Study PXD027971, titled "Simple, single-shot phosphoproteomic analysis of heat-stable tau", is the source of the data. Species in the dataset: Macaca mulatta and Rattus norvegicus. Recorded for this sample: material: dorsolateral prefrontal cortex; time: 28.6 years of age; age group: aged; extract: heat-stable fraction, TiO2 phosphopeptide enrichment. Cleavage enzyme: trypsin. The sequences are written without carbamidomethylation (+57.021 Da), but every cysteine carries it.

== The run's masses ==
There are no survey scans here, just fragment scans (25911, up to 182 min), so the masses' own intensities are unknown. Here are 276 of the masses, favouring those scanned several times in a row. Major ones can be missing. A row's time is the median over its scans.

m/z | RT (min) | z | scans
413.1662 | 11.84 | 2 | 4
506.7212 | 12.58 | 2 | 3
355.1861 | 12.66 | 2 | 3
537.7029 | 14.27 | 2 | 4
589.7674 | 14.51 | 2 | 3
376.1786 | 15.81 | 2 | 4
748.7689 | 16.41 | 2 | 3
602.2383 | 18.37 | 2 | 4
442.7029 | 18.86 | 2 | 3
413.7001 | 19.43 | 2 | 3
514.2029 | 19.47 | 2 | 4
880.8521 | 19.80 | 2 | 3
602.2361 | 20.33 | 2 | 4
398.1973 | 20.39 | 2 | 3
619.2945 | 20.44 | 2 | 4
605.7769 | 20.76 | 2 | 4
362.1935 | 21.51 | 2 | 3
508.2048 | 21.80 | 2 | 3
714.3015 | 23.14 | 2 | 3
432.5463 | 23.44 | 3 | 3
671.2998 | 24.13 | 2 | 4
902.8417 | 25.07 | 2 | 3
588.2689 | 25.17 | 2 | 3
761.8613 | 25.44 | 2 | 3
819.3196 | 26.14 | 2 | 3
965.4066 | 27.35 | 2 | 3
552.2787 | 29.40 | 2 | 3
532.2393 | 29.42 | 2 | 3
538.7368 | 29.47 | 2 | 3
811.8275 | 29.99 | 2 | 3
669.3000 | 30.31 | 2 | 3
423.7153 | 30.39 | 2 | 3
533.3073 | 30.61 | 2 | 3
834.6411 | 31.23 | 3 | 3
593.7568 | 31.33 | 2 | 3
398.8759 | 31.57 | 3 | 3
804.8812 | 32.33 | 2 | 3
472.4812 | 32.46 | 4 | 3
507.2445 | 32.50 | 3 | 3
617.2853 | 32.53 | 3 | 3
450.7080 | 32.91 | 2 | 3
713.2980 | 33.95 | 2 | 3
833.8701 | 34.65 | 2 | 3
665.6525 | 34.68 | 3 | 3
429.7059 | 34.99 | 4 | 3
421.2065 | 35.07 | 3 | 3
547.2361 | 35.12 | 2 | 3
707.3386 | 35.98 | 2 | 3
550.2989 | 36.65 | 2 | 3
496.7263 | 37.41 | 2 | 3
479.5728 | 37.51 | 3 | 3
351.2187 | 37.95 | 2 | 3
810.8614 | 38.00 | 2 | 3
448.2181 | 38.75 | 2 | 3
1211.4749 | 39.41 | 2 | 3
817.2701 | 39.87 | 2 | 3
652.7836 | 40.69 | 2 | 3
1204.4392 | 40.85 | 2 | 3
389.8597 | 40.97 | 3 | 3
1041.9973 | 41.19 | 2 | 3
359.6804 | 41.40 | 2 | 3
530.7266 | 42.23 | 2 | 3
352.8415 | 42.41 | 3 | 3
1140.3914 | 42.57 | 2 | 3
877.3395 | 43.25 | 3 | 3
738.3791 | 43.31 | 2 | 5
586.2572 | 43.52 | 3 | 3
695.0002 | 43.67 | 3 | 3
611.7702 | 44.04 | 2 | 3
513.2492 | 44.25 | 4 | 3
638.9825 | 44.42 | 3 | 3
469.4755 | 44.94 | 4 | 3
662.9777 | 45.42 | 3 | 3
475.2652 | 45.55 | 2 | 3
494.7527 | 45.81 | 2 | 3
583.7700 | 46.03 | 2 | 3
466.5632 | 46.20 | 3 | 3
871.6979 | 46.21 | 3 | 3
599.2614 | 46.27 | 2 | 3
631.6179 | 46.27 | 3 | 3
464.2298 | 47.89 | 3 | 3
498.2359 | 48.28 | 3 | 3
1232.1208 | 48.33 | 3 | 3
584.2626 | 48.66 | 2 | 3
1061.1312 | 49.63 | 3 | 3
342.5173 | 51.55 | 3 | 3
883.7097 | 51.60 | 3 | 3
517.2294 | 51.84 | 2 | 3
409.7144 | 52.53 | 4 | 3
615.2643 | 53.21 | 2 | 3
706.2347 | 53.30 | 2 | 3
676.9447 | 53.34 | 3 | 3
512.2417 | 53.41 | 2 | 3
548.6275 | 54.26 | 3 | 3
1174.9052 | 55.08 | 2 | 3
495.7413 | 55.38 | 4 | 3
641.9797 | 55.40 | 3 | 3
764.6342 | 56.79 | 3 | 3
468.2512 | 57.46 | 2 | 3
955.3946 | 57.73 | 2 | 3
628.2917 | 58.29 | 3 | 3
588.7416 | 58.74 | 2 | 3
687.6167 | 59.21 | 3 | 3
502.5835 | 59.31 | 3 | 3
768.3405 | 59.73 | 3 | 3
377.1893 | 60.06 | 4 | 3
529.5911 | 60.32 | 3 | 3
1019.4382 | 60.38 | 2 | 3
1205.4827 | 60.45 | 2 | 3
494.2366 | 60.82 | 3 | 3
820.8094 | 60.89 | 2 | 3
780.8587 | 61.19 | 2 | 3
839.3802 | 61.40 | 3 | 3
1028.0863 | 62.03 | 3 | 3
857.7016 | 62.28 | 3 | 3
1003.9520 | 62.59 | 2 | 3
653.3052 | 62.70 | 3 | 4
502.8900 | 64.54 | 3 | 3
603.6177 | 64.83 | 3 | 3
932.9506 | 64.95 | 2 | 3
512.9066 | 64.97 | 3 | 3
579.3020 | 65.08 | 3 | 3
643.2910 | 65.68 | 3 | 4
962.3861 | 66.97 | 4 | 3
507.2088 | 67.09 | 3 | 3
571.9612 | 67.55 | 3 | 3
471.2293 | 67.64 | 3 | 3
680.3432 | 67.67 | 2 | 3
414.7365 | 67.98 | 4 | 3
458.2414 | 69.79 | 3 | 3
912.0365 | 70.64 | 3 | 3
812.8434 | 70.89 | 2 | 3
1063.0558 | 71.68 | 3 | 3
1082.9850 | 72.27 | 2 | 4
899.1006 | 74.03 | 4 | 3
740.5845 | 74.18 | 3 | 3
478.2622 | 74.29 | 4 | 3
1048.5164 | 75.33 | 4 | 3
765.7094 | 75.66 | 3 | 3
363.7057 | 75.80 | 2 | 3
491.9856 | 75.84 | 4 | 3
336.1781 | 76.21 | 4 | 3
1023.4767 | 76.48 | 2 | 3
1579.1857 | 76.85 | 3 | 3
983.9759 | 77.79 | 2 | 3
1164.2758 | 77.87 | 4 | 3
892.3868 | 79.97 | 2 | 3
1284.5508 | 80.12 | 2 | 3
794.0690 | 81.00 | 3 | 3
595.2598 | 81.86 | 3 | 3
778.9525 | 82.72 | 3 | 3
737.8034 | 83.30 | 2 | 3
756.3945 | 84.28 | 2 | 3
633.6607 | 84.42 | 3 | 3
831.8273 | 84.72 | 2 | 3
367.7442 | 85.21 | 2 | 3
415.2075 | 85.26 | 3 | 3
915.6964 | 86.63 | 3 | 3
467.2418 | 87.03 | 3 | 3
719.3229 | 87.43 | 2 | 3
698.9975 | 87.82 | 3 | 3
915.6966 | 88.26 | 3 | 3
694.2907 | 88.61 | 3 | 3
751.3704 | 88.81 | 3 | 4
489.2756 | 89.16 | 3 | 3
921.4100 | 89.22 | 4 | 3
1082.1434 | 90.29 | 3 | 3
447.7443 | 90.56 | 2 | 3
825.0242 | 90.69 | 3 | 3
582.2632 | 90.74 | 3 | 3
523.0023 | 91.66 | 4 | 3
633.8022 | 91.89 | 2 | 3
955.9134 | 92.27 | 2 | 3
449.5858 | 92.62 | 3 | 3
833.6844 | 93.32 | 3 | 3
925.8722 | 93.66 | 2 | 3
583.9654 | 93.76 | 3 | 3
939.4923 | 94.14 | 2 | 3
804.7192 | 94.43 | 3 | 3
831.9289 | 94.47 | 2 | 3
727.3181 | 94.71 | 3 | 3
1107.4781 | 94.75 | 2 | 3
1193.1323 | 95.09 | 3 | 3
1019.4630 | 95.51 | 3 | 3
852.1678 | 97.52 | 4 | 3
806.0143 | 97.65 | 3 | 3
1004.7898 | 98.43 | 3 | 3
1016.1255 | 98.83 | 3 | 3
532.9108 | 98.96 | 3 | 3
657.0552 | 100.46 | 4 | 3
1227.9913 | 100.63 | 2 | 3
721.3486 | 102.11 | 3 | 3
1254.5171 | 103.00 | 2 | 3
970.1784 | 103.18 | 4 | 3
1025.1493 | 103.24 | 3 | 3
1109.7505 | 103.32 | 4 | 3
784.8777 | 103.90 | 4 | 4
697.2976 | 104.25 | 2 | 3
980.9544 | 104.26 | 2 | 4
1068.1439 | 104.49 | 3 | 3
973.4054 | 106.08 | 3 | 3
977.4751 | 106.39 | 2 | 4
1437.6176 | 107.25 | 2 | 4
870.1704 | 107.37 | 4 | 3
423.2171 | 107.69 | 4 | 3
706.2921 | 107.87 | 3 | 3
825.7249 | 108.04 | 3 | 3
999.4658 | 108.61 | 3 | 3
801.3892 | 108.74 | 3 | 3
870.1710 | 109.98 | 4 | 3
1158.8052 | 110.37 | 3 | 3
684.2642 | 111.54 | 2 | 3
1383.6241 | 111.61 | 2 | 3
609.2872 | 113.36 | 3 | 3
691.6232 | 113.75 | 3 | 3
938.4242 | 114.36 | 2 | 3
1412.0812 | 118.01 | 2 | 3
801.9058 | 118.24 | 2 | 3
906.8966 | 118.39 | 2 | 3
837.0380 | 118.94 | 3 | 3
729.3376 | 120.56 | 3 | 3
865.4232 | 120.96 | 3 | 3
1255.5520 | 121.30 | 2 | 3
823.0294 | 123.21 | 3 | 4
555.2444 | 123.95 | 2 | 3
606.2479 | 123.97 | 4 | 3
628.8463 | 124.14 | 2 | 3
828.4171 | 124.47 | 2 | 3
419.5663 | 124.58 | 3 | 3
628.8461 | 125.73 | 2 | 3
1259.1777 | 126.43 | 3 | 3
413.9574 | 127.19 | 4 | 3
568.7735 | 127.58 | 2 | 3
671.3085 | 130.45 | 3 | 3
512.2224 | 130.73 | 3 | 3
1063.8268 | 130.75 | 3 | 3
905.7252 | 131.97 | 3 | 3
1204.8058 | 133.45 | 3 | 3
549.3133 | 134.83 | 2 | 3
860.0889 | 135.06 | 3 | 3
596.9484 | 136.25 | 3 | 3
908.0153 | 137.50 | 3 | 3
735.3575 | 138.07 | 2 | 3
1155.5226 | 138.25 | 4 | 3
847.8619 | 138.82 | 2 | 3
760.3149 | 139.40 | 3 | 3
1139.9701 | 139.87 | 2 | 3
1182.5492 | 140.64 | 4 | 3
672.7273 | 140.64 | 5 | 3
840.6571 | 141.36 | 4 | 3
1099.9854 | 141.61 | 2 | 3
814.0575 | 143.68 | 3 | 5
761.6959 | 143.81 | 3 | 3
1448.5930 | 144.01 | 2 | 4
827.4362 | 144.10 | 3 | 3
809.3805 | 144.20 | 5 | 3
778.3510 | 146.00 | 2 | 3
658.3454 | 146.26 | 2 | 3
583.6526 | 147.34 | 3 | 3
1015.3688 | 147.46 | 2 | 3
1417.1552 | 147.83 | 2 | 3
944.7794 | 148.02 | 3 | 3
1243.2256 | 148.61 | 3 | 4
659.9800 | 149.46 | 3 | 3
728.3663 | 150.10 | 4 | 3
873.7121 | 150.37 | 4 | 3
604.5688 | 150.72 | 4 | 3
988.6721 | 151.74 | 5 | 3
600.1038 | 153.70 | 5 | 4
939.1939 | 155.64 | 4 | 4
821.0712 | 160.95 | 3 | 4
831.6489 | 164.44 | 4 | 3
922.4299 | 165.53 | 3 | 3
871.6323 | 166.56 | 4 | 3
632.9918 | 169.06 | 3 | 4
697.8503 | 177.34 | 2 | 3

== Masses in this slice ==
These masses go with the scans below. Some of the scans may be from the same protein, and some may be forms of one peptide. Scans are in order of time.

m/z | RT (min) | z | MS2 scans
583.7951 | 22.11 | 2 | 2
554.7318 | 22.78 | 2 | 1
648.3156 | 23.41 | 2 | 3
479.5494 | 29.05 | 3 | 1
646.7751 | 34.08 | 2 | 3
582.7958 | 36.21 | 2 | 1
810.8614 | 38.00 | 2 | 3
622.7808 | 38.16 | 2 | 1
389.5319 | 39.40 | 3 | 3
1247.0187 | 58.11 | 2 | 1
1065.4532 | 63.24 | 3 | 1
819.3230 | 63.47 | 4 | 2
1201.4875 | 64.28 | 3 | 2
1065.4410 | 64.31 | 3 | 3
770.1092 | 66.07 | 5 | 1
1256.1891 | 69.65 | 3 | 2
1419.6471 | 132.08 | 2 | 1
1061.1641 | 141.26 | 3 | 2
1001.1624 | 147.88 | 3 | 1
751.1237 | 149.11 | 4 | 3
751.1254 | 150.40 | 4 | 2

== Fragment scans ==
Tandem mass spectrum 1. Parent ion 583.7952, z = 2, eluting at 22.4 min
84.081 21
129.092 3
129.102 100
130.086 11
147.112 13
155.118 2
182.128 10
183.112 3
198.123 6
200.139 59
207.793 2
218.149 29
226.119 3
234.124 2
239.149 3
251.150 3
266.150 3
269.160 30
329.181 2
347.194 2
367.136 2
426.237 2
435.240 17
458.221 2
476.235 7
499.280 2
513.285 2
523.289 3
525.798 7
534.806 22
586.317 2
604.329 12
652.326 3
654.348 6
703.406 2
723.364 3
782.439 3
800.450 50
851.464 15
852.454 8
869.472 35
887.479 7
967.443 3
Leading candidate: AKS[Phospho]PVKEEAK (prob. 99%)
Source protein: Neurofilament heavy polypeptide (NEFH, A0A5F7ZGF5)
Fragment annotation: 84.081 (immonium K-NH3); 129.102 (y1-H2O); 130.086 (y1-NH3); 147.112 (y1); 182.128 (b2-H2O); 183.112 (b2-NH3); 200.139 (b2); 218.149 (y2); 269.160 (b3-H3PO4); 329.181 (y3-H2O); 347.194 (y3); 367.136 (b3); 426.237 (b8-H3PO4²⁺); 435.240 (y8-H3PO4²⁺); 458.221 (y4-H2O); 476.235 (y4); 534.806 (precursor-H3PO4²⁺); 586.317 (y5-H2O); 604.329 (y5); 654.348 (internal-PVKEEA); 782.439 (y7-H2O); 800.450 (y7); 851.464 (b8-H3PO4); 869.472 (y8-H3PO4); 967.443 (y8)

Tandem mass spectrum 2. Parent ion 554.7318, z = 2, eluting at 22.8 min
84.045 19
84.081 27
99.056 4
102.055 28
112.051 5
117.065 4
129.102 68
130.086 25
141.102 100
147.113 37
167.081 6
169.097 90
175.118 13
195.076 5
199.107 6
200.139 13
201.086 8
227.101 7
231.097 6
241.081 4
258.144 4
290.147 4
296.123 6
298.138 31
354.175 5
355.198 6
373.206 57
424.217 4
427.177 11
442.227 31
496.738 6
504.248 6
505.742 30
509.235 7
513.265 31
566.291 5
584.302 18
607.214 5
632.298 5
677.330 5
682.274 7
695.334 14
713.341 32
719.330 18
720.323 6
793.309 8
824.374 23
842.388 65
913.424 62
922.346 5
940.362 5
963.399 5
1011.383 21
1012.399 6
Leading candidate: PAEEAAS[Phospho]PEK (prob. 99%)
Source protein: Neurofilament heavy polypeptide (NEFH, A0A5F7ZGF5)
Fragment annotation: 84.045 (immonium E-H2O); 84.081 (immonium K-NH3); 102.055 (immonium E); 129.102 (y1-H2O); 130.086 (y1-NH3); 141.102 (a2); 147.113 (y1); 169.097 (b2); 199.107 (internal-PE-CO); 201.086 (internal-AE); 227.101 (internal-PE); 258.144 (y2-H2O); 298.138 (b3); 355.198 (y3-H2O); 373.206 (y3); 427.177 (b4); 442.227 (y4-H3PO4); 505.742 (precursor-H3PO4²⁺); 513.265 (y5-H3PO4); 584.302 (y6-H3PO4); 682.274 (y6); 713.341 (y7-H3PO4); 793.309 (y7-H2O); 842.388 (y8-H3PO4); 913.424 (y9-H3PO4); 922.346 (y8-H2O); 940.362 (y8); 1011.383 (y9)

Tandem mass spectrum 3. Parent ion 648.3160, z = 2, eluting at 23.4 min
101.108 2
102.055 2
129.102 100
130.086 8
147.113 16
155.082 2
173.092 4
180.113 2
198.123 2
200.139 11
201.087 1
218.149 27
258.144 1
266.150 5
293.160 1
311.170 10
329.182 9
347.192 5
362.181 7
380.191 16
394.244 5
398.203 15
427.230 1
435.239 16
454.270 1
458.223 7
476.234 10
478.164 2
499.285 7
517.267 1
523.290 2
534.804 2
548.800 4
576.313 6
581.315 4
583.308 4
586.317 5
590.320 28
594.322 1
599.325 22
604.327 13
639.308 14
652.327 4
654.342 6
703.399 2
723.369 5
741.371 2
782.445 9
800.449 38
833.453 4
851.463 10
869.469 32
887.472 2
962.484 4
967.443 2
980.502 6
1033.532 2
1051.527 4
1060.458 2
Relative to scan 1, this peptide measures about 129.04 Da heavier. Shared peaks include scan 1's y1, y2, y3, y4, y5, y7 and y8. Shifted by that mass: scan 1's b2 to 329.182 (b3 here).
Leading candidate: EAKS[Phospho]PVKEEAK (prob. 99%)
Source protein: Neurofilament heavy polypeptide (NEFH, A0A5F7ZGF5)
Fragment annotation: 101.108 (immonium K); 102.055 (a1); 129.102 (y1-H2O); 130.086 (y1-NH3); 147.113 (y1); 173.092 (a2); 200.139 (y2-H2O); 201.087 (b2); 218.149 (y2); 258.144 (internal-KE); 311.170 (b3-H2O); 329.182 (b3); 347.192 (y3); 398.203 (b4-H3PO4); 435.239 (y8-H3PO4²⁺); 458.223 (y4-H2O); 476.234 (y4); 478.164 (b4-H2O); 499.285 (y9-H3PO4²⁺); 534.804 (y10-H3PO4²⁺); 583.308 (internal-PVKEE); 586.317 (y5-H2O); 594.322 (b6-H3PO4); 599.325 (precursor-H3PO4²⁺); 604.327 (y5); 639.308 (precursor-H2O²⁺); 654.342 (internal-PVKEEA); 703.399 (y6); 782.445 (y7-H2O); 800.449 (y7); 851.463 (b8-H3PO4); 869.469 (y8-H3PO4); 967.443 (y8); 980.502 (b9-H3PO4); 1051.527 (b10-H3PO4); 1060.458 (b9-H2O)

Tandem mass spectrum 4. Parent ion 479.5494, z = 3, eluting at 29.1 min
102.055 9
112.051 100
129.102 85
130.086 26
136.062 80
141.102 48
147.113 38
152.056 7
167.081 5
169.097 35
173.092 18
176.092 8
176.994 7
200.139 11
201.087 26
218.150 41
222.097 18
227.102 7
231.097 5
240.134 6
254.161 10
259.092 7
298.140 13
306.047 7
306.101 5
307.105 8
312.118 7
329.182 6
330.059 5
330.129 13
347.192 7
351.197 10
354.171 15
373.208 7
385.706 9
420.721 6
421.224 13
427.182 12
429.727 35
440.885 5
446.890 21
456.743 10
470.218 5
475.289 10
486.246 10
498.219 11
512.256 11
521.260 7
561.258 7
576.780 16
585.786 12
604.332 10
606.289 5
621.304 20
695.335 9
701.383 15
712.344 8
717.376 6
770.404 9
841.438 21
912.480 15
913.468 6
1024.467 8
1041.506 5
Relative to scan 2, the neutral mass is about 328.18 Da heavier. Shared peaks include that scan's b2, b3, b4 and y1. Shifted by that mass: that scan's y3 to 701.383 (y6 here).
Leading candidate: PAEEAAS[Phospho]PEKEAK (prob. 99%)
Source protein: Neurofilament heavy polypeptide (NEFH, A0A5F7ZGF5)
Fragment annotation: 102.055 (immonium E); 129.102 (y1-H2O); 130.086 (y1-NH3); 141.102 (a2); 147.113 (y1); 169.097 (b2); 173.092 (internal-AE-CO); 200.139 (y2-H2O); 201.087 (internal-AE); 218.150 (y2); 227.102 (internal-PE); 231.097 (internal-EE-CO); 259.092 (internal-EE); 298.140 (b3); 312.118 (internal-AEE-H2O); 329.182 (y3-H2O); 330.129 (internal-AEE); 347.192 (y3); 351.197 (y6²⁺); 385.706 (y7-H3PO4²⁺); 421.224 (y8-H3PO4²⁺); 427.182 (b4); 446.890 (precursor-H3PO4³⁺); 456.743 (y9-H3PO4²⁺); 475.289 (y4); 498.219 (b5); 521.260 (y10-H3PO4²⁺); 561.258 (b11-H3PO4²⁺); 585.786 (y11-H3PO4²⁺); 604.332 (y5); 621.304 (y12-H3PO4²⁺); 701.383 (y6); 770.404 (y7-H3PO4); 841.438 (y8-H3PO4); 912.480 (y9-H3PO4)

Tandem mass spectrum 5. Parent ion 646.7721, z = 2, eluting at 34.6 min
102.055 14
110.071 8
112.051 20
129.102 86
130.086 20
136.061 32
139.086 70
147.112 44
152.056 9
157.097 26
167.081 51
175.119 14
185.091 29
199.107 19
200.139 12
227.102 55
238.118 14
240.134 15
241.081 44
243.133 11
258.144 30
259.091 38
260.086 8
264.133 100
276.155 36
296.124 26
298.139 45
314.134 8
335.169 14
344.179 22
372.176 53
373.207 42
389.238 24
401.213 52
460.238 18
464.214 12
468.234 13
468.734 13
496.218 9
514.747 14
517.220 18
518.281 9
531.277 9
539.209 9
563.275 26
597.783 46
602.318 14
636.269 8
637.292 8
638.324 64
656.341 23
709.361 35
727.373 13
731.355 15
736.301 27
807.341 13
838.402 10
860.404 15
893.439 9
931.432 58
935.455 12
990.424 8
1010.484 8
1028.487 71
Leading candidate: S[Phospho]PPAEEAASPEK (prob. 99%)
Source protein: Neurofilament heavy polypeptide (NEFH, A0A5F7ZGF5)
Fragment annotation: 102.055 (immonium E); 129.102 (y1-H2O); 130.086 (y1-NH3); 147.112 (y1); 167.081 (b2-H3PO4); 258.144 (y2-H2O); 264.133 (b3-H3PO4); 276.155 (y2); 296.124 (internal-SPE-H2O); 298.139 (internal-PAE); 314.134 (internal-SPE); 335.169 (b4-H3PO4); 373.207 (y3); 460.238 (y4); 464.214 (b5-H3PO4); 514.747 (y10²⁺); 531.277 (y5); 563.275 (y11²⁺); 597.783 (precursor-H3PO4²⁺); 602.318 (y6); 731.355 (y7); 860.404 (y8); 931.432 (y9); 1010.484 (y10-H2O); 1028.487 (y10)

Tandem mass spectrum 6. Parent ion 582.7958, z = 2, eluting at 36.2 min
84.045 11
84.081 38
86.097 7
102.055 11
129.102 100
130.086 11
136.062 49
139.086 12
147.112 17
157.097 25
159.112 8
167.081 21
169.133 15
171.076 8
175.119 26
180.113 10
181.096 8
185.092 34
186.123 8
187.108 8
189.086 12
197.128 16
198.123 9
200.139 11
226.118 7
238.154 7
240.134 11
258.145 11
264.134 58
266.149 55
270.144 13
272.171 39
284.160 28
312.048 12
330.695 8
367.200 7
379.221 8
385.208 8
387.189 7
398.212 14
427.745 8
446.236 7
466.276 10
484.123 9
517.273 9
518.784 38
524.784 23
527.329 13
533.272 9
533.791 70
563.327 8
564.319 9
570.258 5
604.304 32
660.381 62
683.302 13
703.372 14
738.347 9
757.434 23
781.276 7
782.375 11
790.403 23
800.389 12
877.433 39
Leading candidate: TSVSSVSASPSR (prob. 99%)
Source protein: Neurofilament heavy polypeptide (NEFH, A0A5F7ZGF5)
Fragment annotation: 171.076 (b2-H2O); 175.119 (y1); 189.086 (b2); 270.144 (b3-H2O); 387.189 (y8-NH3²⁺); 446.236 (y4); 517.273 (y5); 604.304 (y6); 703.372 (y7); 790.403 (y8); 877.433 (y9)

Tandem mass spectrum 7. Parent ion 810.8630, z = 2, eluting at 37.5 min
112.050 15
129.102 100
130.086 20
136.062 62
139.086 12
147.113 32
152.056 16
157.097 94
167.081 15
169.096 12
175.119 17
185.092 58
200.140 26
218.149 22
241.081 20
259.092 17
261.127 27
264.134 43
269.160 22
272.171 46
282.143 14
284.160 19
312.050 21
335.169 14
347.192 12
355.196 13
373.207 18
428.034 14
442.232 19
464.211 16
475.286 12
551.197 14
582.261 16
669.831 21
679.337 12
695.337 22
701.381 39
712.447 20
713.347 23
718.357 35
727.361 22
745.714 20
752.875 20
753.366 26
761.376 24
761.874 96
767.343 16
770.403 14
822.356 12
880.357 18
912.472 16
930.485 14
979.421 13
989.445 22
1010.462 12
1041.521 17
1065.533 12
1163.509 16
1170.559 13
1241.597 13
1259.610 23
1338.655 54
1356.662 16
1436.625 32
Compared with scan 4, this peptide measures about 184.09 Da heavier. Shared peaks include scan 4's y1, y2, y3, y4 and y6.
Leading candidate: SPPAEEAAS[Phospho]PEKEAK (prob. 99%)
Source protein: Neurofilament heavy polypeptide (NEFH, A0A5F7ZGF5)
Fragment annotation: 129.102 (y1-H2O); 130.086 (y1-NH3); 147.113 (y1); 157.097 (a2); 167.081 (b2-H2O); 169.096 (internal-PA); 185.092 (b2); 200.140 (y2-H2O); 218.149 (y2); 241.081 (internal-EE-H2O); 259.092 (internal-EE); 264.134 (b3-H2O); 282.143 (b3); 335.169 (b4-H2O); 347.192 (y3); 355.196 (internal-PEK); 464.211 (b5-H2O); 475.286 (y4); 669.831 (y13-H3PO4²⁺); 701.381 (y6); 718.357 (y14-H3PO4²⁺); 761.874 (precursor-H3PO4²⁺); 767.343 (y14²⁺); 770.403 (y7-H3PO4); 822.356 (b9-H3PO4); 912.472 (y9-H3PO4); 1010.462 (y9); 1041.521 (y10-H3PO4); 1170.559 (y11-H3PO4); 1241.597 (y12-H3PO4); 1338.655 (y13-H3PO4); 1436.625 (y13)

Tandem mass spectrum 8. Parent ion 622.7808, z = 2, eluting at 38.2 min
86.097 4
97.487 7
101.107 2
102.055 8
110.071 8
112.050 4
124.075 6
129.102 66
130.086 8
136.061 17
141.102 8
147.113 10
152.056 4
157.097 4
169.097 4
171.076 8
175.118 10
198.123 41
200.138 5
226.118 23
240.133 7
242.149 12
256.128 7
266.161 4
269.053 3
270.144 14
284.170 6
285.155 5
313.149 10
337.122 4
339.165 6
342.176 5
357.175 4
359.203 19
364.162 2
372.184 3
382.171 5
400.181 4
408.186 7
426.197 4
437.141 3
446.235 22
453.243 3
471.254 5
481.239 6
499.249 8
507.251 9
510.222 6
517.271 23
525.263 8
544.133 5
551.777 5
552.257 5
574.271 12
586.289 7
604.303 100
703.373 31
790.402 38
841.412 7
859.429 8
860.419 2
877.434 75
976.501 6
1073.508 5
Relative to scan 6, the neutral mass is about 79.97 Da heavier. The peaks in common include that scan's y1, y4, y5, y6, y7, y8 and y9. Moved by the same mass: scan 6's b2 to 269.053.
Leading candidate: TS[Phospho]VSSVSASPSR (prob. 90%); else T[Phospho]SVSSVSASPSR (prob. 10%)
Source protein: Neurofilament heavy polypeptide (NEFH, A0A5F7ZGF5)
Fragment annotation for the first candidate: 171.076 (b2-H3PO4); 175.118 (y1); 256.128 (internal-ASP); 269.053 (b2); 270.144 (b3-H3PO4); 342.176 (y3-NH3); 357.175 (b4-H3PO4); 359.203 (y3); 437.141 (b4-H2O); 446.235 (y4); 517.271 (y5); 586.289 (y6-H2O); 604.303 (y6); 703.373 (y7); 790.402 (y8); 859.429 (y9-H2O); 877.434 (y9); 976.501 (y10)

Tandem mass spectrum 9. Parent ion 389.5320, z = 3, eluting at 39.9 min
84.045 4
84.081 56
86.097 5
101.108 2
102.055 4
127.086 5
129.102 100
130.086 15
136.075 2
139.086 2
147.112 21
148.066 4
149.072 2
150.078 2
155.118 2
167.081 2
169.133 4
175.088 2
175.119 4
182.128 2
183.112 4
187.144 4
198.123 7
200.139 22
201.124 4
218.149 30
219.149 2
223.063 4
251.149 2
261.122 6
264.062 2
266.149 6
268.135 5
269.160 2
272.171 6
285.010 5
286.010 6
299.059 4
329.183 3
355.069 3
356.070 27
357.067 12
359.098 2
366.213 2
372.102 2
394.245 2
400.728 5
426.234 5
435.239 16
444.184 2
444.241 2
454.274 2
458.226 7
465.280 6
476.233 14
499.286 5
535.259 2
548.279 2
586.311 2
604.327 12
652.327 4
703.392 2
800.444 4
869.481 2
The same neutral mass as scan 1, in a different charge state, but 18 min later. Recurring here: that scan's b2, y1, y2, y4, y5 and y7.
Leading candidate: AKS[Phospho]PVKEEAK (prob. 99%)
Source protein: Neurofilament heavy polypeptide (NEFH, A0A5F7ZGF5)
Fragment annotation: 84.045 (immonium E-H2O); 84.081 (immonium K-NH3); 101.108 (immonium K); 102.055 (immonium E); 129.102 (y1-H2O); 130.086 (y1-NH3); 147.112 (y1); 182.128 (b2-H2O); 183.112 (b2-NH3); 200.139 (b2); 201.124 (y2-NH3); 218.149 (y2); 269.160 (b3-H3PO4); 329.183 (y3-H2O); 366.213 (b4-H3PO4); 400.728 (y7²⁺); 426.234 (b8-H3PO4²⁺); 435.239 (y8-H3PO4²⁺); 458.226 (y4-H2O); 465.280 (b5-H3PO4); 476.233 (y4); 499.286 (y9-H3PO4²⁺); 548.279 (y9²⁺); 586.311 (y5-H2O); 604.327 (y5); 703.392 (y6); 800.444 (y7); 869.481 (y8-H3PO4)

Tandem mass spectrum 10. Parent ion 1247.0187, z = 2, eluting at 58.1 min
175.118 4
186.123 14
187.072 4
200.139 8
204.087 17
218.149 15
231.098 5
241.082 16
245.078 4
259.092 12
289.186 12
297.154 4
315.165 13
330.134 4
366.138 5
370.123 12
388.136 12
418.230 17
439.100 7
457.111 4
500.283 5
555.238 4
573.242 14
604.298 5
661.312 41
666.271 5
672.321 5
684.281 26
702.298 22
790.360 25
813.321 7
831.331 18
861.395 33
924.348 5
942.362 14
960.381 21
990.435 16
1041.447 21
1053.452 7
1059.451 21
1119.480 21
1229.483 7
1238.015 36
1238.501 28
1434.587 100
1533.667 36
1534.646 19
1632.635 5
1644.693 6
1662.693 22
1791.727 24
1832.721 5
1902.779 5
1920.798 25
Leading candidate: EEEGKEEEVGEEEEAEGGEEAAK (prob. 99%)
Source protein: a variant or close relative of Neurofilament heavy polypeptide (NEFH, A0A5F7ZGF5)
Fragment annotation: 186.123 (internal-GK); 187.072 (internal-EG); 200.139 (y2-H2O); 218.149 (y2); 231.098 (a2); 241.082 (b2-H2O); 259.092 (b2); 289.186 (y3); 297.154 (internal-EGK-H2O); 315.165 (internal-EGK); 370.123 (b3-H2O); 388.136 (b3); 418.230 (y4); 555.238 (b5-H2O); 573.242 (b5); 604.298 (y6); 661.312 (y7); 684.281 (b6-H2O); 702.298 (b6); 790.360 (y8); 813.321 (b7-H2O); 831.331 (b7); 861.395 (y9); 942.362 (b8-H2O); 960.381 (b8); 990.435 (y10); 1041.447 (b9-H2O); 1053.452 (y20²⁺); 1059.451 (b9); 1119.480 (y11); 1238.015 (precursor-H2O²⁺); 1238.501 (precursor-NH3²⁺); 1434.587 (y14); 1533.667 (y15); 1632.635 (b14); 1644.693 (y16-H2O); 1662.693 (y16); 1791.727 (y17); 1832.721 (b16); 1902.779 (y18-H2O); 1920.798 (y18)

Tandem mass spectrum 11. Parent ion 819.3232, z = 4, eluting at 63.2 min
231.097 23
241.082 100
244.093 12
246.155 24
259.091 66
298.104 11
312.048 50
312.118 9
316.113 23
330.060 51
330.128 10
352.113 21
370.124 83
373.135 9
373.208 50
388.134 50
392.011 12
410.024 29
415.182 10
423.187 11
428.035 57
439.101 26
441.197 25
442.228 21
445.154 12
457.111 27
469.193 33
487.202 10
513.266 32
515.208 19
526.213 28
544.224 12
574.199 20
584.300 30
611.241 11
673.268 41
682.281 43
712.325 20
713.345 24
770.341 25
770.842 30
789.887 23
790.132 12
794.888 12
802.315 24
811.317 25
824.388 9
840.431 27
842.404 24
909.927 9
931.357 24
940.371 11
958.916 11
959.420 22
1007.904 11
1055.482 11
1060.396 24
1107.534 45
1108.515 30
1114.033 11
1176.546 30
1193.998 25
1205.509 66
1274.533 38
Relative to scan 2, the neutral mass is about 2165.81 Da heavier. The peaks in common include scan 2's y3, y6 and y8.
Leading candidate: EEEVGEEEEAEGGEEAAKS[Phospho]PPAEEAAS[Phospho]PEK (prob. 99%)
Source protein: a variant or close relative of Neurofilament heavy polypeptide (NEFH, A0A5F7ZGF5)
Fragment annotation: 231.097 (a2); 241.082 (b2-H2O); 244.093 (internal-EGG); 259.091 (b2); 298.104 (internal-GEE-H2O); 312.118 (internal-EEA-H2O); 316.113 (internal-GEE); 330.128 (internal-EEA); 370.124 (b3-H2O); 373.135 (internal-EGGE); 373.208 (y3); 388.134 (b3); 415.182 (internal-EEVG); 442.228 (y4-H3PO4); 445.154 (internal-GEEE); 469.193 (b4-H2O); 487.202 (b4); 513.266 (y5-H3PO4); 526.213 (b5-H2O); 544.224 (b5); 584.300 (y6-H3PO4); 611.241 (y5); 673.268 (b6); 682.281 (y6); 713.345 (y7-H3PO4); 802.315 (b7); 811.317 (y7); 931.357 (b8); 940.371 (y8); 958.916 (y19-H3PO4²⁺); 959.420 (y19-H3PO4²⁺ iso1); 1007.904 (y19²⁺); 1060.396 (b9); 1107.534 (y11-H3PO4); 1205.509 (y11); 1274.533 (y12-H3PO4)

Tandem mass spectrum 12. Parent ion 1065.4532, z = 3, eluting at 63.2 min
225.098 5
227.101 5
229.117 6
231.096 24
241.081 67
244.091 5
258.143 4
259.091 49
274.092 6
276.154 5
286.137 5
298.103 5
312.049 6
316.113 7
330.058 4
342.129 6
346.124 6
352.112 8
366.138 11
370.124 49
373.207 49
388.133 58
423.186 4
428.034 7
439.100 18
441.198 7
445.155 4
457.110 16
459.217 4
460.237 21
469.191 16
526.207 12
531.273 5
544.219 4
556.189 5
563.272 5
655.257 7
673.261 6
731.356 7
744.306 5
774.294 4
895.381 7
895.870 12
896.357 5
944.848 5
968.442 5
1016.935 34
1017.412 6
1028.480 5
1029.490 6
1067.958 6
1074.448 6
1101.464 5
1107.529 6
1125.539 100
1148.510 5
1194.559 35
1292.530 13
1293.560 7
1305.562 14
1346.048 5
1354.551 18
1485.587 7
Leading candidate: EKEVGEEEEAEGGEEAAKS[Phospho]PPAEEAASPEK selected as M+1 (prob. 90%)
Source protein: Neurofilament heavy polypeptide (NEFH, A0A5F7ZGF5)
Fragment annotation: 244.091 (internal-EGG); 258.143 (b2); 276.154 (y2); 286.137 (internal-EVG); 298.103 (internal-GEE-H2O); 316.113 (internal-GEE); 370.124 (internal-EEE-H2O); 373.207 (y3); 388.133 (internal-EEE); 445.155 (internal-GEEE); 460.237 (y4); 531.273 (y5); 563.272 (y11²⁺); 731.356 (y7); 1028.480 (y10); 1029.490 (y10 iso1); 1067.958 (y21²⁺); 1107.529 (y11-H2O); 1125.539 (y11); 1194.559 (y12-H3PO4); 1292.530 (y12); 1305.562 (y26-H3PO4²⁺); 1346.048 (y26-NH3²⁺); 1354.551 (y26²⁺); 1485.587 (b14-NH3)

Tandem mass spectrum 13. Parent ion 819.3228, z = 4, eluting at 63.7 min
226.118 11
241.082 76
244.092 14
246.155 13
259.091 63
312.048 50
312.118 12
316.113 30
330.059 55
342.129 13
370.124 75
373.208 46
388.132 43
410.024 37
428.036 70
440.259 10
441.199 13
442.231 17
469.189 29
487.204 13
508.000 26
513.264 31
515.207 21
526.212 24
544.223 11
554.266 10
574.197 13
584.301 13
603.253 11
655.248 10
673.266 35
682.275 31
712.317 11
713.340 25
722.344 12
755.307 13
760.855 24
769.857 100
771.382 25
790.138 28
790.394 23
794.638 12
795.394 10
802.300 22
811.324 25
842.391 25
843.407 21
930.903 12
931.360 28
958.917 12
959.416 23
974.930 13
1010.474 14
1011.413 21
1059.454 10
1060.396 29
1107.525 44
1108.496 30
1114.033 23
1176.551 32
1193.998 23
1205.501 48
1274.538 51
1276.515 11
Same precursor as scan 11. The peaks in common include scan 11's b6, b7, b8, b9, y3, y6, y7 and y11.
Leading candidate: EEEVGEEEEAEGGEEAAKS[Phospho]PPAEEAAS[Phospho]PEK (prob. 99%)
Source protein: a variant or close relative of Neurofilament heavy polypeptide (NEFH, A0A5F7ZGF5)
Fragment annotation: 241.082 (b2-H2O); 244.092 (internal-EGG); 259.091 (b2); 316.113 (internal-GEE); 370.124 (b3-H2O); 373.208 (y3); 388.132 (b3); 442.231 (y4-H3PO4); 469.189 (b4-H2O); 487.204 (b4); 513.264 (y5-H3PO4); 526.212 (b5-H2O); 544.223 (b5); 554.266 (y11-H3PO4²⁺); 584.301 (y6-H3PO4); 603.253 (y11²⁺); 655.248 (b6-H2O); 673.266 (b6); 682.275 (y6); 713.340 (y7-H3PO4); 802.300 (b7); 811.324 (y7); 842.391 (y8-H3PO4); 931.360 (b8); 958.917 (y19-H3PO4²⁺); 959.416 (y19-H3PO4²⁺ iso1); 1010.474 (y10-H3PO4); 1011.413 (y9); 1060.396 (b9); 1107.525 (y11-H3PO4); 1205.501 (y11); 1274.538 (y12-H3PO4)

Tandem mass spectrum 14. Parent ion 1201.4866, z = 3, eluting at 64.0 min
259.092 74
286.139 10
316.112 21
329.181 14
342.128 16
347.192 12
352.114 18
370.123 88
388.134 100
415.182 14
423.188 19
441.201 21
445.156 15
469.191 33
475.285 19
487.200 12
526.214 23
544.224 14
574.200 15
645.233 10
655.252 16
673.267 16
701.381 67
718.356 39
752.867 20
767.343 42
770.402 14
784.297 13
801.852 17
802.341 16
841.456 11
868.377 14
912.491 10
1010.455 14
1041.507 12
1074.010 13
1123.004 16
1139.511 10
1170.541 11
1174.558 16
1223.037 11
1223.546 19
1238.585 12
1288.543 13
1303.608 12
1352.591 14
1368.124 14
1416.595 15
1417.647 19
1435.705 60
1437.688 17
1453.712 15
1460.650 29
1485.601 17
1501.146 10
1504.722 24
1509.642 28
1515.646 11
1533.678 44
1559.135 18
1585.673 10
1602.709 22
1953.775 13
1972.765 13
Relative to scan 11, this peptide measures about 328.17 Da heavier. Recurring here: scan 11's b2, b3, b4, b5 and b6. Shifted by that mass: scan 11's y3 to 701.381 (y6 here), y6 to 1010.455 (y9 here), y11 to 1533.678 (y14 here).
Leading candidate: EEEVGEEEEAEGGEEAAKS[Phospho]PPAEEAAS[Phospho]PEKEAK (prob. 99%)
Source protein: a variant or close relative of Neurofilament heavy polypeptide (NEFH, A0A5F7ZGF5)
Fragment annotation: 259.092 (b2); 286.139 (internal-EVG); 316.112 (internal-GEE); 329.181 (y3-H2O); 347.192 (y3); 370.123 (b3-H2O); 388.134 (b3); 415.182 (internal-EEVG); 445.156 (internal-GEEE); 469.191 (b4-H2O); 475.285 (y4); 487.200 (b4); 526.214 (b5-H2O); 544.224 (b5); 655.252 (b6-H2O); 673.267 (b6); 701.381 (y6); 718.356 (y14-H3PO4²⁺); 767.343 (y14²⁺); 770.402 (y7-H3PO4); 784.297 (b7-H2O); 801.852 (y15-H3PO4²⁺); 868.377 (y7); 1010.455 (y9); 1123.004 (y22-H3PO4²⁺); 1223.037 (y24-H3PO4²⁺); 1223.546 (y24-H3PO4²⁺ iso1); 1416.595 (y27-H3PO4²⁺); 1435.705 (y14-H3PO4); 1509.642 (y29-H3PO4²⁺); 1533.678 (y14); 1602.709 (y15-H3PO4)

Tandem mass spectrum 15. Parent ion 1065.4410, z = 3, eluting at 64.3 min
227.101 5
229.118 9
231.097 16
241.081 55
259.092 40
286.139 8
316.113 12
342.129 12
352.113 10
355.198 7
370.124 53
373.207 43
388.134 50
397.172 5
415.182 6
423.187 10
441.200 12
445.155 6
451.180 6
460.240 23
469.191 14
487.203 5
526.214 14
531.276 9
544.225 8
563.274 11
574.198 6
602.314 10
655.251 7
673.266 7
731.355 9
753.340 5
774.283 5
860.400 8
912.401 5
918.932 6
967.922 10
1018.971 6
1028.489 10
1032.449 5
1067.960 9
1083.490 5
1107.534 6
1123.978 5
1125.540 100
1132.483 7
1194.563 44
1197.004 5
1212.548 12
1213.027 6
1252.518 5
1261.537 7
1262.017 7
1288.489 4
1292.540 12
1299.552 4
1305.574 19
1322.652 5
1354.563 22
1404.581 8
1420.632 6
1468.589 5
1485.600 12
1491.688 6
Against scan 13, this peptide measures about 79.96 Da lighter. Shared peaks include that scan's b2, b3, b4, b5, b6 and y3. Shifted by that mass, divided by the ion's charge: that scan's y6 to 602.314, y7 to 731.355, y11 to 1125.540, y11²⁺ to 563.274.
Leading candidate: EEEVGEEEEAEGGEEAAKS[Phospho]PPAEEAASPEK (prob. 99%)
Source protein: a variant or close relative of Neurofilament heavy polypeptide (NEFH, A0A5F7ZGF5)
Fragment annotation: 227.101 (internal-PE); 229.118 (internal-EV); 231.097 (a2); 241.081 (b2-H2O); 259.092 (b2); 286.139 (internal-EVG); 316.113 (internal-GEE); 355.198 (y3-H2O); 370.124 (b3-H2O); 373.207 (y3); 388.134 (b3); 415.182 (internal-EEVG); 445.155 (internal-GEEE); 460.240 (y4); 469.191 (b4-H2O); 487.203 (b4); 526.214 (b5-H2O); 531.276 (y5); 544.225 (b5); 563.274 (y11²⁺); 602.314 (y6); 655.251 (b6-H2O); 673.266 (b6); 731.355 (y7); 860.400 (y8); 918.932 (y19-H3PO4²⁺); 967.922 (y19²⁺); 1018.971 (y21-H3PO4²⁺); 1028.489 (y10); 1032.449 (y20²⁺); 1067.960 (y21²⁺); 1083.490 (y22-H3PO4²⁺); 1107.534 (y11-H2O); 1123.978 (y22-NH3²⁺); 1125.540 (y11); 1132.483 (y22²⁺); 1194.563 (y12-H3PO4); 1197.004 (y23²⁺); 1252.518 (y24-H2O²⁺); 1288.489 (b24-NH3²⁺); 1292.540 (y12); 1305.574 (y26-H3PO4²⁺); 1322.652 (y13-H3PO4); 1354.563 (y26²⁺); 1420.632 (y13)

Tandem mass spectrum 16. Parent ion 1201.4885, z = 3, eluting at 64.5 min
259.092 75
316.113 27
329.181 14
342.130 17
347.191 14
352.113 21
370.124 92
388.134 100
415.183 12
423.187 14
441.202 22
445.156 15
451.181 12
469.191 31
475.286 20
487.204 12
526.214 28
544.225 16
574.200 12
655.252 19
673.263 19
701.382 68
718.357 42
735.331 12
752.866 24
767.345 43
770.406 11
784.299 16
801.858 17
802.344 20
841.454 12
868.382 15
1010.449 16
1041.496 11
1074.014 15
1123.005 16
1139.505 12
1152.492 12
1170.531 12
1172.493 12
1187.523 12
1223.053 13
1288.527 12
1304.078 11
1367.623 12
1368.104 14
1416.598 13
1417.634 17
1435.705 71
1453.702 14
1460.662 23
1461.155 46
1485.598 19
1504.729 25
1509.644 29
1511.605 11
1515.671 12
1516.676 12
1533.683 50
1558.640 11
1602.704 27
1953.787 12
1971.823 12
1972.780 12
Same precursor as scan 14. The peaks in common include scan 14's b6, y3, y4, y6, y7, y9, y14 and y14²⁺.
Leading candidate: EEEVGEEEEAEGGEEAAKS[Phospho]PPAEEAAS[Phospho]PEKEAK (prob. 99%)
Source protein: a variant or close relative of Neurofilament heavy polypeptide (NEFH, A0A5F7ZGF5)
Fragment annotation: 259.092 (b2); 316.113 (internal-GEE); 329.181 (y3-H2O); 347.191 (y3); 370.124 (b3-H2O); 388.134 (b3); 415.183 (internal-EEVG); 445.156 (internal-GEEE); 469.191 (b4-H2O); 475.286 (y4); 487.204 (b4); 526.214 (b5-H2O); 544.225 (b5); 655.252 (b6-H2O); 673.263 (b6); 701.382 (y6); 718.357 (y14-H3PO4²⁺); 767.345 (y14²⁺); 770.406 (y7-H3PO4); 784.299 (b7-H2O); 801.858 (y15-H3PO4²⁺); 868.382 (y7); 1010.449 (y9); 1123.005 (y22-H3PO4²⁺); 1139.505 (y10); 1187.523 (y23-H3PO4²⁺); 1223.053 (y24-H3PO4²⁺); 1416.598 (y27-H3PO4²⁺); 1435.705 (y14-H3PO4); 1509.644 (y29-H3PO4²⁺); 1515.671 (y14-H2O); 1516.676 (y14-H2O iso1); 1533.683 (y14); 1558.640 (y29²⁺); 1602.704 (y15-H3PO4)

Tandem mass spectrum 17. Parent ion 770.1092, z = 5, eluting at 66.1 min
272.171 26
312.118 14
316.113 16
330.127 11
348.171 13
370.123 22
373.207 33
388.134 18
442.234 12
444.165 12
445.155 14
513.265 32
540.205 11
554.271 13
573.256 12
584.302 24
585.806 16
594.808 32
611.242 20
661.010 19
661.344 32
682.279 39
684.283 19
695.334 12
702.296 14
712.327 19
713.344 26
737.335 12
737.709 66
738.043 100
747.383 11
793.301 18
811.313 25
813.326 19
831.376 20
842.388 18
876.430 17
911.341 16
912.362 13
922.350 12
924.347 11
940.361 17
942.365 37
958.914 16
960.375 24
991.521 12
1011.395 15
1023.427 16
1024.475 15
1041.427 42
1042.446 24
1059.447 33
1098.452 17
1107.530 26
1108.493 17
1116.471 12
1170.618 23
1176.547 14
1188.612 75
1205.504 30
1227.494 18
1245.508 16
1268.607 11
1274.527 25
Relative to scan 11, this peptide measures about 572.25 Da heavier. Recurring here: that scan's b3, y3, y5, y6, y7, y8 and y11. Shifted by that mass: scan 11's b4 to 1059.447 (b9 here), b5 to 1116.471 (b10 here), b6 to 1245.508 (b11 here).
Leading candidate: EEEGKEEEVGEEEEAEGGEEAAKS[Phospho]PPAEEAAS[Phospho]PEK (prob. 99%)
Source protein: a variant or close relative of Neurofilament heavy polypeptide (NEFH, A0A5F7ZGF5)
Fragment annotation: 312.118 (internal-EEA-H2O); 316.113 (internal-EEG); 330.127 (internal-EEA); 370.123 (b3-H2O); 373.207 (y3); 388.134 (b3); 445.155 (b4); 513.265 (y5-H3PO4); 540.205 (y4); 554.271 (y11-H3PO4²⁺); 584.302 (y6-H3PO4); 611.242 (y5); 682.279 (y6); 684.283 (b6-H2O); 702.296 (b6); 713.344 (y7-H3PO4); 737.335 (y14-H3PO4²⁺); 811.313 (y7); 813.326 (b7-H2O); 842.388 (y8-H3PO4); 922.350 (y8-H2O); 940.361 (y8); 942.365 (b8-H2O); 958.914 (y19-H3PO4²⁺); 960.375 (b8); 1011.395 (y9); 1023.427 (y20-H3PO4²⁺); 1041.427 (b9-H2O); 1059.447 (b9); 1098.452 (b10-H2O); 1107.530 (y11-H3PO4); 1116.471 (b10); 1205.504 (y11); 1227.494 (b11-H2O); 1245.508 (b11); 1274.527 (y12-H3PO4)

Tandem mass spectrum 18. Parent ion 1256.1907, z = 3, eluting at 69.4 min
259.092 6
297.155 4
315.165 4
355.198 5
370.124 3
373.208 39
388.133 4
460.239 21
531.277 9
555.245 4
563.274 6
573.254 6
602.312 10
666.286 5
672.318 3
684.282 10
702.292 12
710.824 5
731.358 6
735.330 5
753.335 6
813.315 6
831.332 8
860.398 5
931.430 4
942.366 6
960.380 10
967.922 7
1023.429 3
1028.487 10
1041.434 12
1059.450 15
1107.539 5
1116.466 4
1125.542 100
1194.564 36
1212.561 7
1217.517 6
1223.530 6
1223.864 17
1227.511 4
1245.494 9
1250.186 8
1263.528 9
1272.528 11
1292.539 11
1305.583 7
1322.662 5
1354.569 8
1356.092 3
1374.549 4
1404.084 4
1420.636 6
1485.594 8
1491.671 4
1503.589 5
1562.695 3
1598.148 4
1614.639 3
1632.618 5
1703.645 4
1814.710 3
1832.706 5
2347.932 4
Against scan 17, this peptide measures about 79.96 Da lighter. Recurring here: that scan's b3, b6, b8, b9, b10, b11 and y3. Moved by the same mass: scan 17's y4 to 460.239, y5 to 531.277, y6 to 602.312, y7 to 731.358, y8 to 860.398.
Leading candidate: EEEGKEEEVGEEEEAEGGEEAAKS[Phospho]PPAEEAASPEK (prob. 99%)
Source protein: a variant or close relative of Neurofilament heavy polypeptide (NEFH, A0A5F7ZGF5)
Fragment annotation: 259.092 (b2); 297.155 (internal-EGK-H2O); 315.165 (internal-EGK); 355.198 (y3-H2O); 370.124 (b3-H2O); 373.208 (y3); 388.133 (b3); 460.239 (y4); 531.277 (y5); 555.245 (b5-H2O); 563.274 (y11²⁺); 573.254 (b5); 602.312 (y6); 684.282 (b6-H2O); 702.292 (b6); 710.824 (y13²⁺); 731.358 (y7); 813.315 (b7-H2O); 831.332 (b7); 860.398 (y8); 931.430 (y9); 942.366 (b8-H2O); 960.380 (b8); 967.922 (y19²⁺); 1023.429 (y20-H2O²⁺); 1028.487 (y10); 1041.434 (b9-H2O); 1059.450 (b9); 1107.539 (y11-H2O); 1116.466 (b10); 1125.542 (y11); 1194.564 (y12-H3PO4); 1217.517 (a11); 1223.530 (precursor-H3PO4³⁺); 1223.864 (precursor-H3PO4³⁺ iso1); 1227.511 (b11-H2O); 1245.494 (b11); 1250.186 (precursor-H2O³⁺); 1272.528 (b24-H3PO4²⁺); 1292.539 (y12); 1305.583 (y26-H3PO4²⁺); 1322.662 (y13-H3PO4); 1354.569 (y26²⁺); 1374.549 (b12); 1404.084 (y27²⁺); 1420.636 (y13); 1485.594 (b13-H2O); 1491.671 (y14); 1503.589 (b13); 1562.695 (y15); 1614.639 (b14-H2O); 1632.618 (b14); 1814.710 (b16-H2O); 1832.706 (b16)

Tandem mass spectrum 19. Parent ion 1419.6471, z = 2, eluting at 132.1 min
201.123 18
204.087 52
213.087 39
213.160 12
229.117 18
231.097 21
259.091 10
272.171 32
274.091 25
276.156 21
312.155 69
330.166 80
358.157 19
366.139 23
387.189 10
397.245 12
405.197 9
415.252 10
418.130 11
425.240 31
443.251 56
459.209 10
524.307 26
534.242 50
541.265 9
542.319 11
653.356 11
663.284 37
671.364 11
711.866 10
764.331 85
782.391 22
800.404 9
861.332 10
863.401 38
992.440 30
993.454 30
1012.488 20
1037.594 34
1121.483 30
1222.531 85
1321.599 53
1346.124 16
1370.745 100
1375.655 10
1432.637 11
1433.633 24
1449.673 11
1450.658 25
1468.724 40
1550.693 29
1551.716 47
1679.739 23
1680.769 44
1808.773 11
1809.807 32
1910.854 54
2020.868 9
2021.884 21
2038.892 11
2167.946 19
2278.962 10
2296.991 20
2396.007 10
Leading candidate: ETVIVEEQ[Deamidated]TEETQVTEEVTEEEEK (prob. 45%); else ETVIVEEQTEETQ[Deamidated]VTEEVTEEEEK (prob. 35%)
Source protein: Neurofilament heavy polypeptide (NEFH, A0A5F7ZGF5), if the peptide is right
Fragment annotation for the first candidate: 201.123 (internal-TV); 213.087 (b2-H2O); 213.160 (internal-VI); 229.117 (internal-VE); 231.097 (b2); 259.091 (internal-EE); 276.156 (y2); 312.155 (b3-H2O); 330.166 (b3); 387.189 (y3-H2O); 405.197 (y3); 415.252 (a4); 425.240 (b4-H2O); 443.251 (b4); 459.209 (internal-VTEE); 524.307 (b5-H2O); 534.242 (y4); 542.319 (b5); 653.356 (b6-H2O); 663.284 (y5); 671.364 (b6); 764.331 (y6); 782.391 (b7-H2O); 800.404 (b7); 863.401 (y7); 992.440 (y8); 1012.488 (b9-H2O); 1121.483 (y9); 1222.531 (y10); 1321.599 (y11); 1346.124 (y23-H2O²⁺); 1432.637 (y12-NH3); 1449.673 (y12); 1550.693 (y13); 1679.739 (y14); 1808.773 (y15); 2020.868 (y17-H2O); 2021.884 (y17-NH3); 2038.892 (y17); 2167.946 (y18); 2278.962 (y19-H2O); 2296.991 (y19); 2396.007 (y20)

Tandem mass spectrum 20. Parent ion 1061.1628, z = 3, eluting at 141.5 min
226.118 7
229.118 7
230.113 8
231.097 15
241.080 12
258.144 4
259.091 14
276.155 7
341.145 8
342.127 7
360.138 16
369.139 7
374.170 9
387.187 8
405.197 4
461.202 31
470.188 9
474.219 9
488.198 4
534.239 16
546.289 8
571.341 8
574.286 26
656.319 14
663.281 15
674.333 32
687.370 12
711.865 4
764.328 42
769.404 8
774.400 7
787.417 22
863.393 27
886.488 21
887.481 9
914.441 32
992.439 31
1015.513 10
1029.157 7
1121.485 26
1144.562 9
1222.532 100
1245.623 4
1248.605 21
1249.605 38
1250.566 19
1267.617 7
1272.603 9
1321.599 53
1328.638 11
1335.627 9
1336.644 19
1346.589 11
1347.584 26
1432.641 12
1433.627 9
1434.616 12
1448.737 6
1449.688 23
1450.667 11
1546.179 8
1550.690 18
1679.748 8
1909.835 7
Leading candidate: SEKETVIVEEQTEETQVTEEVTEEEEK (prob. 99%)
Source protein: Neurofilament heavy polypeptide (NEFH, A0A5F7ZGF5)
Fragment annotation: 229.118 (internal-VE); 230.113 (internal-QT); 231.097 (internal-ET); 241.080 (internal-EE-H2O); 258.144 (y2-H2O); 259.091 (internal-EE); 276.155 (y2); 342.127 (internal-TEE-H2O); 360.138 (internal-TEE); 387.187 (y3-H2O); 405.197 (y3); 474.219 (b4); 488.198 (internal-EEQT); 534.239 (y4); 656.319 (b6-H2O); 663.281 (y5); 674.333 (b6); 764.328 (y6); 769.404 (b7-H2O); 787.417 (b7); 863.393 (y7); 886.488 (b8); 992.439 (y8); 1121.485 (y9); 1144.562 (b10); 1222.532 (y10); 1321.599 (y11); 1432.641 (y12-NH3); 1550.690 (y13); 1679.748 (y14); 1909.835 (y16)

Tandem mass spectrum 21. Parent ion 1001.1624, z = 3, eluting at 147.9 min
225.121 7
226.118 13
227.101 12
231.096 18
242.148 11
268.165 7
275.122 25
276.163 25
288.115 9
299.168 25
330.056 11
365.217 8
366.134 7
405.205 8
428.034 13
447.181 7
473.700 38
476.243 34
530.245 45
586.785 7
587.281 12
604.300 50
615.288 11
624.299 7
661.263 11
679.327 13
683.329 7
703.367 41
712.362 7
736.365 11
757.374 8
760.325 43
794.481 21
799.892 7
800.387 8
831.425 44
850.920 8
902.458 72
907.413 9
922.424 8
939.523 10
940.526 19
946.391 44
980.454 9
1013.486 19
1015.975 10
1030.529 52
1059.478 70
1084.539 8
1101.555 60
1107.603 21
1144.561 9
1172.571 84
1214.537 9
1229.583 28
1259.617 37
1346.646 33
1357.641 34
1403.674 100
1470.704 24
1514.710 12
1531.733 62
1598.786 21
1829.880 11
Leading candidate: HHQEEVGELLGQIQGSSAAQAQVQAETR (prob. 99%)
Source protein: Neurofilament heavy polypeptide (NEFH, A0A5F7ZGF5)
Fragment annotation: 231.096 (internal-ET); 242.148 (internal-QI); 275.122 (b2); 276.163 (y2); 299.168 (internal-LGQ); 405.205 (y3); 473.700 (b8²⁺); 476.243 (y4); 530.245 (b9²⁺); 586.785 (b10²⁺); 587.281 (y5-NH3); 604.300 (y5); 615.288 (b11²⁺); 661.263 (b5); 679.327 (b12²⁺); 703.367 (y6); 757.374 (y15-H2O²⁺); 760.325 (b6); 799.892 (b14²⁺); 800.387 (b14²⁺ iso1); 831.425 (y7); 902.458 (y8); 946.391 (b8); 1013.486 (y9-NH3); 1030.529 (y9); 1059.478 (b9); 1084.539 (y10-NH3); 1101.555 (y10); 1144.561 (a10); 1172.571 (b10); 1229.583 (b11); 1259.617 (y12); 1346.646 (y13); 1357.641 (b12); 1403.674 (y14); 1470.704 (b13); 1514.710 (y15-NH3); 1531.733 (y15); 1598.786 (b14); 1829.880 (b17)

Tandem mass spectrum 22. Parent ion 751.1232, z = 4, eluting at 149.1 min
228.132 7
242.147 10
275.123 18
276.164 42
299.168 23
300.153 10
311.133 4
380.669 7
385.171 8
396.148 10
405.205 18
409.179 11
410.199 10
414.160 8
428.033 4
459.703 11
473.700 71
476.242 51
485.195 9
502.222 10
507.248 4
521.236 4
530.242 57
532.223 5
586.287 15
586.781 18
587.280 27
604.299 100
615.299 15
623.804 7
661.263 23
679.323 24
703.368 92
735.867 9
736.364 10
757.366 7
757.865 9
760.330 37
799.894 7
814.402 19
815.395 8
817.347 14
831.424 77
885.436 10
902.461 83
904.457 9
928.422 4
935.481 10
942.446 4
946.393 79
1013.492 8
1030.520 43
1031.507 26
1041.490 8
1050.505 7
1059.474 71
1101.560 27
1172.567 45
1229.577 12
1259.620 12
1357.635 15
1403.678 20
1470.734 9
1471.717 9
Same neutral mass as scan 21, at another charge. The peaks in common include that scan's y5, y6, y7, y8, y9, y10, y12 and y14.
Leading candidate: HHQEEVGELLGQIQGSSAAQAQVQAETR (prob. 99%)
Source protein: Neurofilament heavy polypeptide (NEFH, A0A5F7ZGF5)
Fragment annotation: 228.132 (internal-QV); 242.147 (internal-QI); 275.123 (b2); 276.164 (y2); 299.168 (internal-LGQ); 300.153 (internal-GEL); 380.669 (b6²⁺); 385.171 (b3-H2O); 405.205 (y3); 409.179 (b7²⁺); 473.700 (b8²⁺); 476.242 (y4); 507.248 (y9-NH3²⁺); 521.236 (b9-H2O²⁺); 530.242 (b9²⁺); 532.223 (b4); 586.287 (y5-H2O); 586.781 (b10²⁺); 587.280 (b10²⁺ iso1); 604.299 (y5); 615.299 (b11²⁺); 661.263 (b5); 679.323 (b12²⁺); 703.368 (y6); 735.867 (b13²⁺); 736.364 (b13²⁺ iso1); 757.366 (y15-H2O²⁺); 757.865 (y15-NH3²⁺); 760.330 (b6); 799.894 (b14²⁺); 814.402 (y7-NH3); 817.347 (b7); 831.424 (y7); 885.436 (y8-NH3); 902.461 (y8); 942.446 (b18-NH3²⁺); 946.393 (b8); 1013.492 (y9-NH3); 1030.520 (y9); 1041.490 (b20-H2O²⁺); 1050.505 (b20²⁺); 1059.474 (b9); 1101.560 (y10); 1172.567 (b10); 1229.577 (b11); 1259.620 (y12); 1357.635 (b12); 1403.678 (y14); 1470.734 (b13)

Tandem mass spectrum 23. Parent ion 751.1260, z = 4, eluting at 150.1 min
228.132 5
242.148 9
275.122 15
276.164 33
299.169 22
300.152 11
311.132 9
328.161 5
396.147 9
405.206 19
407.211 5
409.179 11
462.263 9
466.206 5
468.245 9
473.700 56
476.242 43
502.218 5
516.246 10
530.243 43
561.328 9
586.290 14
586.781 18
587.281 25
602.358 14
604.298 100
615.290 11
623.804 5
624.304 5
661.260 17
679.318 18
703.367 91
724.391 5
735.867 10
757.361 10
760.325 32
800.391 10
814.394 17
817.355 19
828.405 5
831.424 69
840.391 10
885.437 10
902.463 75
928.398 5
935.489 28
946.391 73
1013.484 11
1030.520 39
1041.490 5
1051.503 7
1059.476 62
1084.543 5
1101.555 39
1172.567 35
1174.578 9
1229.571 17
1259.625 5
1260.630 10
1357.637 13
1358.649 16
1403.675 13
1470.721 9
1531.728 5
The same neutral mass as scan 21, in a different charge state, but 2 min later. Recurring here: that scan's y6, y7, y8, y9, y10, y12, y14 and y15.
Leading candidate: HHQEEVGELLGQIQGSSAAQAQVQAETR (prob. 99%)
Source protein: Neurofilament heavy polypeptide (NEFH, A0A5F7ZGF5)
Fragment annotation: 228.132 (internal-QV); 242.148 (internal-QI); 275.122 (b2); 276.164 (y2); 299.169 (internal-LGQ); 300.152 (internal-GEL); 328.161 (internal-QAQ); 405.206 (y3); 407.211 (y7-H2O²⁺); 409.179 (b7²⁺); 473.700 (b8²⁺); 476.242 (y4); 530.243 (b9²⁺); 586.290 (y5-H2O); 586.781 (b10²⁺); 587.281 (y5-NH3); 604.298 (y5); 615.290 (b11²⁺); 661.260 (b5); 679.318 (b12²⁺); 703.367 (y6); 735.867 (b13²⁺); 757.361 (y15-H2O²⁺); 760.325 (b6); 814.394 (y7-NH3); 817.355 (b7); 828.405 (b15²⁺); 831.424 (y7); 885.437 (y8-NH3); 902.463 (y8); 946.391 (b8); 1013.484 (y9-NH3); 1030.520 (y9); 1041.490 (b20-H2O²⁺); 1059.476 (b9); 1101.555 (y10); 1172.567 (b10); 1229.571 (b11); 1259.625 (y12); 1357.637 (b12); 1358.649 (b12 iso1); 1403.675 (y14); 1470.721 (b13); 1531.728 (y15)

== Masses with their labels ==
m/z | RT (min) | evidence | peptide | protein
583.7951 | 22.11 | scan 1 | AKS[Phospho]PVKEEAK | NEFH
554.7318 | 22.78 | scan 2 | PAEEAAS[Phospho]PEK | NEFH
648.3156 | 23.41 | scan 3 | EAKS[Phospho]PVKEEAK | NEFH
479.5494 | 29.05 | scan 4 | PAEEAAS[Phospho]PEKEAK | NEFH
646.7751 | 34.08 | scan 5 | S[Phospho]PPAEEAASPEK | NEFH
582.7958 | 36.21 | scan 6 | TSVSSVSASPSR | NEFH
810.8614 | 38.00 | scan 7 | SPPAEEAAS[Phospho]PEKEAK | NEFH
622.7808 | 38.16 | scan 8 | TS[Phospho]VSSVSASPSR (site uncertain) | NEFH
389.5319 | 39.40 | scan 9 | AKS[Phospho]PVKEEAK | NEFH
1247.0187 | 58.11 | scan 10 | EEEGKEEEVGEEEEAEGGEEAAK | a variant or close relative of NEFH
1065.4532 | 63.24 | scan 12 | EKEVGEEEEAEGGEEAAKS[Phospho]PPAEEAASPEK selected as M+1 | NEFH
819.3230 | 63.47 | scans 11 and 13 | EEEVGEEEEAEGGEEAAKS[Phospho]PPAEEAAS[Phospho]PEK | a variant or close relative of NEFH
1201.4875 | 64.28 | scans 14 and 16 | EEEVGEEEEAEGGEEAAKS[Phospho]PPAEEAAS[Phospho]PEKEAK | a variant or close relative of NEFH
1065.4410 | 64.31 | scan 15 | EEEVGEEEEAEGGEEAAKS[Phospho]PPAEEAASPEK | a variant or close relative of NEFH
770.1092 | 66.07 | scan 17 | EEEGKEEEVGEEEEAEGGEEAAKS[Phospho]PPAEEAAS[Phospho]PEK | a variant or close relative of NEFH
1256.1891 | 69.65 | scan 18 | EEEGKEEEVGEEEEAEGGEEAAKS[Phospho]PPAEEAASPEK | a variant or close relative of NEFH
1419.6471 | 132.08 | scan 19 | ETVIVEEQ[Deamidated]TEETQVTEEVTEEEEK (only a guess) | NEFH, if the peptide is right
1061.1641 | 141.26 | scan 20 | SEKETVIVEEQTEETQVTEEVTEEEEK | NEFH
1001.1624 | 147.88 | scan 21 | HHQEEVGELLGQIQGSSAAQAQVQAETR | NEFH
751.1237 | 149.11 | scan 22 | HHQEEVGELLGQIQGSSAAQAQVQAETR | NEFH
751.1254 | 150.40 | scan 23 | HHQEEVGELLGQIQGSSAAQAQVQAETR | NEFH

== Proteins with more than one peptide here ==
- Scans 1, 2, 3, 4, 5, 6, 7, 8, 9, 10, 11, 12, 13, 14, 15, 16, 17, 18, 20, 21, 22 and 23: 14 peptides of Neurofilament heavy polypeptide (NEFH, A0A5F7ZGF5) or of its close relatives. Scan 19 may belong here too.